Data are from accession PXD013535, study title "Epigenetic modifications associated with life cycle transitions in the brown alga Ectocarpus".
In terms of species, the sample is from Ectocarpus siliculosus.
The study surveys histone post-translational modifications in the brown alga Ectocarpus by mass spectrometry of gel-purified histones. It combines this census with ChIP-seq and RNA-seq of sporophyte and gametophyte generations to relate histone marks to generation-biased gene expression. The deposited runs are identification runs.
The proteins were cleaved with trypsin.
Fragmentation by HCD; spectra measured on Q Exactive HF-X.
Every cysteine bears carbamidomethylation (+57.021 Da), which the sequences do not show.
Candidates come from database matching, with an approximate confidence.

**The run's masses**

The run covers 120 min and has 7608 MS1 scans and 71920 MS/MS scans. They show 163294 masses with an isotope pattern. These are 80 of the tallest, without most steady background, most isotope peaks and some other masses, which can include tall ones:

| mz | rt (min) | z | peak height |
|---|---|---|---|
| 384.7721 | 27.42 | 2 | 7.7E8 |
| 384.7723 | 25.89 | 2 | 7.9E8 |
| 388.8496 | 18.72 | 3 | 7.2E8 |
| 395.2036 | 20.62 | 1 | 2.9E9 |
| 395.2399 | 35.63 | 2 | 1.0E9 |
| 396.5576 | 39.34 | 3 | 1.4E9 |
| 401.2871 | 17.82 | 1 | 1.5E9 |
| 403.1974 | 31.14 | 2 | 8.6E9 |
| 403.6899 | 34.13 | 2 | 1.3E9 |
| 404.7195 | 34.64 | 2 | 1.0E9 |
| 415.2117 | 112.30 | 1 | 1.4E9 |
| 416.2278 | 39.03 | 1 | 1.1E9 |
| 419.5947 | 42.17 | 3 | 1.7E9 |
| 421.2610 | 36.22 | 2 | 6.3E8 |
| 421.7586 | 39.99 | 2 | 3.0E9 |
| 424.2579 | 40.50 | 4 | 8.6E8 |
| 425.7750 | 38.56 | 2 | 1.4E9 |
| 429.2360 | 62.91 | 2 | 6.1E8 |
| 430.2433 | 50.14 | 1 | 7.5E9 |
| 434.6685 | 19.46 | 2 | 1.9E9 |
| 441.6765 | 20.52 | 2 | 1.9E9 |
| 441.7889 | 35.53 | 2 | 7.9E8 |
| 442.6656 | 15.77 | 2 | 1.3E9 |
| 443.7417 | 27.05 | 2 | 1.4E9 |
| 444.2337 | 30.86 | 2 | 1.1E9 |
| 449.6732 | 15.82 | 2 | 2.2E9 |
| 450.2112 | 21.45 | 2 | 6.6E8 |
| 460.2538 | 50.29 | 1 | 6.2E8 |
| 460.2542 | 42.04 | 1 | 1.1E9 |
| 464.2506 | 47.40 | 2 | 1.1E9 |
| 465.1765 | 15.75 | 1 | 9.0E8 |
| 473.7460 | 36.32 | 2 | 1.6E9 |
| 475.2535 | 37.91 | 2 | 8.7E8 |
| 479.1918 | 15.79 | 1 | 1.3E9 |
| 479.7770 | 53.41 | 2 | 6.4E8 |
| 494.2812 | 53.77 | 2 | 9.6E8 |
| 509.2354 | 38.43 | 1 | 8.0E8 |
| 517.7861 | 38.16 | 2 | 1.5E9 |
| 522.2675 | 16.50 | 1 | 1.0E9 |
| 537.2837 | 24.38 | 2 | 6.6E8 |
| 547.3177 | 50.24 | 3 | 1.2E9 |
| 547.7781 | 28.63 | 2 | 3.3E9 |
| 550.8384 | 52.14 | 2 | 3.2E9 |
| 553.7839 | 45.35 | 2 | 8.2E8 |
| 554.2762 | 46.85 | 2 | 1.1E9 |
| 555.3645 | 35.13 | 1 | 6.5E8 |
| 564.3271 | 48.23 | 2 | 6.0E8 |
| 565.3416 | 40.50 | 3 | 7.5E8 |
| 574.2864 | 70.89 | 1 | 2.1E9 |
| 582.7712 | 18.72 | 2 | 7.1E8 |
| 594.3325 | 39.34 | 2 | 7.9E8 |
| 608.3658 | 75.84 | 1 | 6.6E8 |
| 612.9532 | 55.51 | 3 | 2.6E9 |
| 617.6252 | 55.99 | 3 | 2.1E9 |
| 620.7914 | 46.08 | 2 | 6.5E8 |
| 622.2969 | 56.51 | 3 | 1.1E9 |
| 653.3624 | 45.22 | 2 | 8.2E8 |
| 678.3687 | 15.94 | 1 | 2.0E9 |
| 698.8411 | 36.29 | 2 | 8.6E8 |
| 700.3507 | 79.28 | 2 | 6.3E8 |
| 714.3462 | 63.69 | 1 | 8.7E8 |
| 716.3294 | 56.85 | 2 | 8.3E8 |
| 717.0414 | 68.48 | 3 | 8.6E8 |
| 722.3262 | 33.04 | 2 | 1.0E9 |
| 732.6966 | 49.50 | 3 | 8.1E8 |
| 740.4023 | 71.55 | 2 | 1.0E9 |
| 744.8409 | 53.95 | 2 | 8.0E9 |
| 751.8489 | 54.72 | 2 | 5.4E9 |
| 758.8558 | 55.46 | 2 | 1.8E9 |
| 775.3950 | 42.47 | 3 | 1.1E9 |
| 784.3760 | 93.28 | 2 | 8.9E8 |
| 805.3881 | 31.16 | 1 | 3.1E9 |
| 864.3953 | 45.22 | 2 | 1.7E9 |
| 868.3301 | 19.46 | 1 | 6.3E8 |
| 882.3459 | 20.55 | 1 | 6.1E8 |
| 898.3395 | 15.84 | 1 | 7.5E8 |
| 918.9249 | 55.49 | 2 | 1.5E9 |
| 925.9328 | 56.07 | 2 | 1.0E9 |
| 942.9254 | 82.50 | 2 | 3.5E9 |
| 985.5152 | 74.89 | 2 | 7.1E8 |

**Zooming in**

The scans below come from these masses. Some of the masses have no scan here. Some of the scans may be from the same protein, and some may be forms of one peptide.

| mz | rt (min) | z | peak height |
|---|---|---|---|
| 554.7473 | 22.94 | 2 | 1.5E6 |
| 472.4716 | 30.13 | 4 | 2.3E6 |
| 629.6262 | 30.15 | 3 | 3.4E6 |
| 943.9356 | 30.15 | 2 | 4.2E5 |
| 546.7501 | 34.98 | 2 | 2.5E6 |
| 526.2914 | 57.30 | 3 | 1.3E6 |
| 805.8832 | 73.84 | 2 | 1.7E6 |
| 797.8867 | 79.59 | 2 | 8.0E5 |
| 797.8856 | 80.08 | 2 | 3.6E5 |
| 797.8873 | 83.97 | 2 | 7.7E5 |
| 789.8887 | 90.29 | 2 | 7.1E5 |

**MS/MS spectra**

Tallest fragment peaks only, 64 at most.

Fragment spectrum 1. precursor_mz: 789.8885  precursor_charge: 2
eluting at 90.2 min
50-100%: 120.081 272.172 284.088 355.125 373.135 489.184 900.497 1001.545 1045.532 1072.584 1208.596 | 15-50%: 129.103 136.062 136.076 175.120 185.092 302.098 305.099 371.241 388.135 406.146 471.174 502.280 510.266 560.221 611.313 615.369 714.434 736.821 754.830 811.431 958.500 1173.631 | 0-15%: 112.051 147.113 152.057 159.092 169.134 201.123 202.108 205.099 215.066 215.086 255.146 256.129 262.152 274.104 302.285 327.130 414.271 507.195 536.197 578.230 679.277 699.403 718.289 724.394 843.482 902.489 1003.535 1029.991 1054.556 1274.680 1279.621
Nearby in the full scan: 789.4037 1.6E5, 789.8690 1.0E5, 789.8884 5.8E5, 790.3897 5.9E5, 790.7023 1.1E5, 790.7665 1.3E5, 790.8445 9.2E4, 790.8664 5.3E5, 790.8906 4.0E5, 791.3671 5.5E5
Labelled peaks:
175.120  y1
272.172  y2
371.241  y3
502.280  y4
615.369  y5
714.434  y6
843.482  y7
900.497  y8
1001.545  y9
1072.584  y10
1173.631  y11
1274.680  y12
305.099  b2
406.146  b3
507.195  b4
578.230  b5
679.277  b6
255.146  y2-NH3
388.135  b3-H2O
489.184  b4-H2O
560.221  b5-H2O
718.289  b7-H2O
Top candidate: (ac)-MMTTATGEVIMVPR
ID confidence: 99%
Other possibilities: nothing close

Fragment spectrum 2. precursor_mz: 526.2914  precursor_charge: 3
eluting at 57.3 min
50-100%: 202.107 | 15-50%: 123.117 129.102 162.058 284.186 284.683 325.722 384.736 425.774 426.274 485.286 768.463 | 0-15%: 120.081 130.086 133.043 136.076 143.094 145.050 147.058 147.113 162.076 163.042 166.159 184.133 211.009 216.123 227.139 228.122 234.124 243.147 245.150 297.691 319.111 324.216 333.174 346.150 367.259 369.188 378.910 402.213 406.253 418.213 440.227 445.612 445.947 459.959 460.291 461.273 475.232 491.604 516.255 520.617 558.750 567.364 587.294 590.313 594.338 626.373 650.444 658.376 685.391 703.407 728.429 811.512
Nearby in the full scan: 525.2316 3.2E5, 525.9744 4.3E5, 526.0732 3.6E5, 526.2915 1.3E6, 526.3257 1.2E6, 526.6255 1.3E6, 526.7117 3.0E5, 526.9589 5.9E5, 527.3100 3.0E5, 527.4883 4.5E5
Labelled peaks:
147.113  y1
333.174  y3
461.273  y4
590.313  y5
703.407  y6
594.338  y10++
658.376  y11++
129.102  y1-H2O
130.086  y1-NH3
685.391  y6-H2O
485.286  b4-H2O
243.147  b4-H2O++
234.124  a2
520.617  p-NH3+++
120.081  Imm-F
Top candidate: NFKLLEELEKGEK
ID confidence: 99%
Other possibilities: nothing close

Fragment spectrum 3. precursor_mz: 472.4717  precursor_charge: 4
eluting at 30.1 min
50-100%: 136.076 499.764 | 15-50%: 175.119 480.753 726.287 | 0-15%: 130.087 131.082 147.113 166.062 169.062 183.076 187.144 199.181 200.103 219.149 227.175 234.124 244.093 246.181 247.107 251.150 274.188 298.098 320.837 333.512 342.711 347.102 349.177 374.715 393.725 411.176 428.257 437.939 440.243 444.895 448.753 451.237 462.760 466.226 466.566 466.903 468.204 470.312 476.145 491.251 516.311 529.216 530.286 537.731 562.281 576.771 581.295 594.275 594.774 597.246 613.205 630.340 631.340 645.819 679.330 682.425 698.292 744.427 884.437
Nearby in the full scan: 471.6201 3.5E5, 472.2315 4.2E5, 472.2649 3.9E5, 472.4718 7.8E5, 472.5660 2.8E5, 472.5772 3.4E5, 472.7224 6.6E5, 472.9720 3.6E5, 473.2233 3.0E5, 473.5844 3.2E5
Labelled peaks:
175.119  y1
274.188  y2
470.312  y4
630.340  y5
393.725  y6++
451.237  y7++
499.764  y8++
333.512  y8+++
581.295  y9++
645.819  y10++
251.150  b2
468.204  b4
597.246  b5
726.287  b6
884.437  y7-NH3
491.251  y8-NH3++
698.292  a6
298.098  HC internal
347.102  CGE internal
476.145  CGEE internal
529.216  PDRC internal
136.076  Imm-Y
Top candidate: IHCGEEYPDRCPVVR
ID confidence: 99%
Other possibilities: nothing close

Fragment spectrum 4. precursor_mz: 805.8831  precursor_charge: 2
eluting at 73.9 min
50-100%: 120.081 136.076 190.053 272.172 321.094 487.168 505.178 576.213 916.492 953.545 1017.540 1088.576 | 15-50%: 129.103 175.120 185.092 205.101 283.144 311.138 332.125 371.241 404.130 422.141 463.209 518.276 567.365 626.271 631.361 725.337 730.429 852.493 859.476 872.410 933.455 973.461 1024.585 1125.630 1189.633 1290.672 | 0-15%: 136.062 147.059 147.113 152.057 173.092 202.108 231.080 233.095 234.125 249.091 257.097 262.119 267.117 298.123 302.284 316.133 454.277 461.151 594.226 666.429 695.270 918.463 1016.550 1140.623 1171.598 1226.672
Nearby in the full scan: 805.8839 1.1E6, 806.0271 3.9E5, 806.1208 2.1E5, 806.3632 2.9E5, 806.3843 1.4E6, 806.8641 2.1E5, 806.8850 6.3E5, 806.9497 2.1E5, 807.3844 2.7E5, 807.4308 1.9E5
Compared with scan 1, the neutral mass is about 31.99 Da heavier. The peaks in common include scan 1's y1, y2 and y3.
Labelled peaks:
175.120  y1
272.172  y2
371.241  y3
518.276  y4
631.361  y5
730.429  y6
859.476  y7
916.492  y8
1017.540  y9
1088.576  y10
1189.633  y11
1290.672  y12
190.053  b1
321.094  b2
422.141  b3
594.226  b5
695.270  b6
454.277  y4-CH4SO
567.365  y5-CH4SO
666.429  y6-CH4SO
852.493  y8-CH4SO
953.545  y9-CH4SO
1024.585  y10-CH4SO
1125.630  y11-CH4SO
1226.672  y12-CH4SO
257.097  b2-CH4SO
404.130  b3-H2O
505.178  b4-H2O
576.213  b5-H2O
173.092  TA internal
205.101  MT-CO internal
233.095  MT internal
Top candidate: (ac)-M(ox)MTTATGEVIM(ox)VPR
ID confidence: 85%
Other possibilities: (ac)-MM(ox)TTATGEVIM(ox)VPR 10%
The peaks do not settle the modification site.

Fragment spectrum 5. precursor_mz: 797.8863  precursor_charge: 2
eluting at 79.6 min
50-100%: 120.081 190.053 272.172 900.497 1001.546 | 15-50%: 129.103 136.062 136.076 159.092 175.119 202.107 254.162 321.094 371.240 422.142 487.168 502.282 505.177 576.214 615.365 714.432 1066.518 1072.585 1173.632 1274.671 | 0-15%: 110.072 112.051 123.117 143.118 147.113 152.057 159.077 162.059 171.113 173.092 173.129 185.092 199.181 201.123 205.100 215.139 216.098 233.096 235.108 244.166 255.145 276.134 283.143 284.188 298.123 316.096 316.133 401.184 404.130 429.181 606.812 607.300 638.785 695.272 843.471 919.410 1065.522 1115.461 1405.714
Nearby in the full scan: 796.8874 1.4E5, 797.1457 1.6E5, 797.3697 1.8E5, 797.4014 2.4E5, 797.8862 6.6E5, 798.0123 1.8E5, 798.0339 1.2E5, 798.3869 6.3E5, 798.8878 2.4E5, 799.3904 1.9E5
Against scan 4, this peptide measures about 15.99 Da lighter. Shared peaks include scan 4's b1, b2, b3, b6, y1, y2 and y3. Moved by the same mass: scan 4's y4 to 502.282, y5 to 615.365, y6 to 714.432, y7 to 843.471, y8 to 900.497.
Labelled peaks:
175.119  y1
272.172  y2
371.240  y3
502.282  y4
615.365  y5
714.432  y6
843.471  y7
900.497  y8
1001.546  y9
1072.585  y10
1173.632  y11
1274.671  y12
1405.714  y13
190.053  b1
321.094  b2
422.142  b3
695.272  b6
254.162  y2-H2O
255.145  y2-NH3
404.130  b3-H2O
505.177  b4-H2O
576.214  b5-H2O
162.059  a1
159.077  TG internal
173.092  TA internal
205.100  MT-CO internal
233.096  MT internal
Top candidate: (ac)-M(ox)MTTATGEVIMVPR
ID confidence: 99%
Other possibilities: nothing close

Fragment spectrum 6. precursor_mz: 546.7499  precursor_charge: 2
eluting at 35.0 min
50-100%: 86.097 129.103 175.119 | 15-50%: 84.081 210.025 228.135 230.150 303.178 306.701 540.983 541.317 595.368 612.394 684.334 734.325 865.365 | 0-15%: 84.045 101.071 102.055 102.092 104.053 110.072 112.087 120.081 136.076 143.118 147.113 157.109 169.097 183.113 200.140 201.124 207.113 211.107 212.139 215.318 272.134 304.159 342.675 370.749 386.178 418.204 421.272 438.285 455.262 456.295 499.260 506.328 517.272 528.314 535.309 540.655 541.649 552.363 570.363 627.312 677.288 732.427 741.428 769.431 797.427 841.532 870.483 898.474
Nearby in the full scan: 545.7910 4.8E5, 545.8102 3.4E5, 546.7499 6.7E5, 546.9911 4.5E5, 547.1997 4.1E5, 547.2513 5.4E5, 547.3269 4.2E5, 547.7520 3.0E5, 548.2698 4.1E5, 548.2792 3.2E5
Labelled peaks:
175.119  y1
303.178  y2
418.204  y3
517.272  y4
734.325  y6
865.365  y7
228.135  b2
157.109  y1-H2O
499.260  y4-H2O
211.107  b2-NH3
200.140  a2
84.045  Imm-Q-NH3
86.097  Imm-L/I
101.071  Imm-Q
104.053  Imm-M
112.087  Imm-R-NH3
Top candidate: LNMGCVDQR
ID confidence: 99%
Other possibilities: nothing close

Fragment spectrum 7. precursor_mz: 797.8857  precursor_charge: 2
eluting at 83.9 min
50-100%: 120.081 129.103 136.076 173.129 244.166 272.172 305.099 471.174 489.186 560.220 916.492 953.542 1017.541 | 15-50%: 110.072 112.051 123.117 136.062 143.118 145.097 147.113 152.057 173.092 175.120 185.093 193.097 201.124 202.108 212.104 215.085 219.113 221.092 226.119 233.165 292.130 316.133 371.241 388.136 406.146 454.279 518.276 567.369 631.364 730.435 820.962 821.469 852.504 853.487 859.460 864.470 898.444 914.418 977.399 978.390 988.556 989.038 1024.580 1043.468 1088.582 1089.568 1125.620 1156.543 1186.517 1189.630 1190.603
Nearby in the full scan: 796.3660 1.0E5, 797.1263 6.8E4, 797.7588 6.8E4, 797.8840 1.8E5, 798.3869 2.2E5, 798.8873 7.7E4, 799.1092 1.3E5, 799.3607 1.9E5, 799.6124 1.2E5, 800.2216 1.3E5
The same precursor as scan 5, but 4 min later. A modification may sit on another residue here, which would move the fragments between the two sites. The peaks in common include scan 5's y1, y2 and y3.
Labelled peaks:
175.120  y1
272.172  y2
371.241  y3
518.276  y4
631.364  y5
730.435  y6
859.460  y7
916.492  y8
1017.541  y9
1088.582  y10
1189.630  y11
305.099  b2
406.146  b3
454.279  y4-CH4SO
953.542  y9-CH4SO
1024.580  y10-CH4SO
388.136  b3-H2O
489.186  b4-H2O
560.220  b5-H2O
Top candidate: (ac)-MMTTATGEVIM(ox)VPR
ID confidence: 99%
Other possibilities: nothing close

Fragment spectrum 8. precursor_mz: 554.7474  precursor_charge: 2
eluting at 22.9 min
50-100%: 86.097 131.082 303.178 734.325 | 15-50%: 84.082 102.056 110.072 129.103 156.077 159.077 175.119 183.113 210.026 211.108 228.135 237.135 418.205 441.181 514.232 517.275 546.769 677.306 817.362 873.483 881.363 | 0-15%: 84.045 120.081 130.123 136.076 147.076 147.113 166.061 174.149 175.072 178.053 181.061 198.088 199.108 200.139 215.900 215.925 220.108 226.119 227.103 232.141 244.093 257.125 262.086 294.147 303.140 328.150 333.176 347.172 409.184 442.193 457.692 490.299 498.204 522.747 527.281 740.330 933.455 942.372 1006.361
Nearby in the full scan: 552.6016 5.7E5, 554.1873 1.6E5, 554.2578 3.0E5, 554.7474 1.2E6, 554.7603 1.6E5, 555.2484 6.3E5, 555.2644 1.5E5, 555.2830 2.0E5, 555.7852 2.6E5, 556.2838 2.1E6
Relative to scan 6, the neutral mass is about 15.99 Da heavier. Shared peaks include that scan's b2, y1, y2, y3, y4 and y6. Moved by the same mass: that scan's y7 to 881.363.
Labelled peaks:
175.119  y1
303.178  y2
418.205  y3
517.275  y4
677.306  y5
734.325  y6
881.363  y7
441.181  y7++
498.204  y8++
228.135  b2
817.362  y7-CH4SO
409.184  y7-CH4SO++
211.108  b2-NH3
200.139  a2
347.172  a3
522.747  p-CH4SO++
244.093  DQ internal
262.086  NM(ox) internal
84.045  Imm-Q-NH3
86.097  Imm-L/I
Top candidate: LNM(ox)GCVDQR
ID confidence: 99%
Other possibilities: nothing close

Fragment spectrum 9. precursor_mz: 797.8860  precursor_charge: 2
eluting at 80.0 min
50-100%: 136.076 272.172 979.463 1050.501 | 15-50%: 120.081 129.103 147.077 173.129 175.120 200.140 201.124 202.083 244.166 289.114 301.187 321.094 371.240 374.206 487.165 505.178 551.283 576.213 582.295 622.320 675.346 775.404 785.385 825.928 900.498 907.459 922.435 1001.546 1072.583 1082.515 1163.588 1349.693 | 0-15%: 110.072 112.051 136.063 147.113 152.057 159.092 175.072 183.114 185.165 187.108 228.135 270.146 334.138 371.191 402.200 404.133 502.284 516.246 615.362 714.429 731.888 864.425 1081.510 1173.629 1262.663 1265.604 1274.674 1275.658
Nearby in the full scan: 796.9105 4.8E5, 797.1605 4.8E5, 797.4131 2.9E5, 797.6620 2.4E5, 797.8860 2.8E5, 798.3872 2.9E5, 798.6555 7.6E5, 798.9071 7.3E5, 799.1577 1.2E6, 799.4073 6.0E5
Same precursor as scan 7, but 4 min earlier. A modification may sit on another residue here, which would move the fragments between the two sites. Recurring here: that scan's y1, y2 and y3.
Labelled peaks:
175.120  y1
272.172  y2
371.240  y3
502.284  y4
615.362  y5
714.429  y6
900.498  y8
1001.546  y9
1072.583  y10
1173.629  y11
1274.674  y12
321.094  b2
404.133  b3-H2O
505.178  b4-H2O
576.213  b5-H2O
Top candidate: (ac)-MM(ox)TTATGEVIMVPR
ID confidence: 80%
Other possibilities: (ac)-M(ox)MTTATGEVIMVPR 20%
The peaks do not settle the modification site.
Likely also present: SSNINGKLSYSNLYTSISVLAGHYASYGPK, 4+, precursor 798.66. Ions: y1 147.113, b2 175.072, y2 244.166, b3 289.114, y3 301.187, b4 402.200, y5 551.283, y6 622.320, y7 785.385, y9 979.463, y10 1050.501, y11 1163.588, y13 1349.693

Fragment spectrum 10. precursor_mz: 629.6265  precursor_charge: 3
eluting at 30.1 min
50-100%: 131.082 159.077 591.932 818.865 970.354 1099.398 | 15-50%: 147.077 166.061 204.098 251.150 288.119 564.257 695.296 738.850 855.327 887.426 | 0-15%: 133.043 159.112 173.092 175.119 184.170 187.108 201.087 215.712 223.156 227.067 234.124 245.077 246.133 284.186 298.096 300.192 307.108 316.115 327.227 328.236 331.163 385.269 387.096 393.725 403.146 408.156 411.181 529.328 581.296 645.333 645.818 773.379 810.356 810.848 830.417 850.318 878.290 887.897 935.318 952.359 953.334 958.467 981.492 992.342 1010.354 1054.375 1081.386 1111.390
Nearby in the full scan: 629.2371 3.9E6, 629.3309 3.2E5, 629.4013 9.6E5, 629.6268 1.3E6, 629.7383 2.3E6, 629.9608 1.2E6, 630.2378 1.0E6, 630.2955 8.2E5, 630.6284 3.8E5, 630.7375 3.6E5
The same neutral mass as scan 3, in a different charge state and at about the same time. The peaks in common include scan 3's b2, y1, y6++, y9++ and y10++.
Labelled peaks:
175.119  y1
393.725  y6++
581.296  y9++
645.818  y10++
738.850  y12++
818.865  y13++
591.932  y14+++
251.150  b2
411.181  b3
981.492  y8-NH3
810.356  y13-NH3++
223.156  a2
316.115  GEE internal
133.043  Imm-C(cam)
Top candidate: IHCGEEYPDRCPVVR
ID confidence: 90%
Other possibilities: nothing close

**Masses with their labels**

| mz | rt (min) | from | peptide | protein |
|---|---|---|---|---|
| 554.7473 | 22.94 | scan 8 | LNM(ox)GCVDQR | Ubiquitin conjugating enzyme (D8LJN5) |
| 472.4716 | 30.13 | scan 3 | IHCGEEYPDRCPVVR | Ubiquitin conjugating enzyme (D8LJN5) |
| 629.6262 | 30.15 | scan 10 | IHCGEEYPDRCPVVR | Ubiquitin conjugating enzyme (D8LJN5) |
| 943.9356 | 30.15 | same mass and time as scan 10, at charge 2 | IHCGEEYPDRCPVVR | Ubiquitin conjugating enzyme (D8LJN5) |
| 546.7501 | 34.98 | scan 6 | LNMGCVDQR | Ubiquitin conjugating enzyme (D8LJN5) |
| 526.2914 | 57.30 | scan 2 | NFKLLEELEKGEK | Ubiquitin conjugating enzyme (D8LJN5) |
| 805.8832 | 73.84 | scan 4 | (ac)-M(ox)MTTATGEVIM(ox)VPR (site uncertain) | Ubiquitin conjugating enzyme (D8LJN5) |
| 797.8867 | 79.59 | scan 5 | (ac)-M(ox)MTTATGEVIMVPR | Ubiquitin conjugating enzyme (D8LJN5) |
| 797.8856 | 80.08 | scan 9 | (ac)-MM(ox)TTATGEVIMVPR (site uncertain) | Ubiquitin conjugating enzyme (D8LJN5) |
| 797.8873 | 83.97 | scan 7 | (ac)-MMTTATGEVIM(ox)VPR | Ubiquitin conjugating enzyme (D8LJN5) |
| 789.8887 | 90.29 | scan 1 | (ac)-MMTTATGEVIMVPR | Ubiquitin conjugating enzyme (D8LJN5) |

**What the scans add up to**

- Scans 1, 2, 3, 4, 5, 6, 7, 8, 9 and 10: 4 peptides of Ubiquitin conjugating enzyme (Esi_0026_0130, D8LJN5). These scans cover residues 1-27, 70-84 and 89-97 of its 146 residues.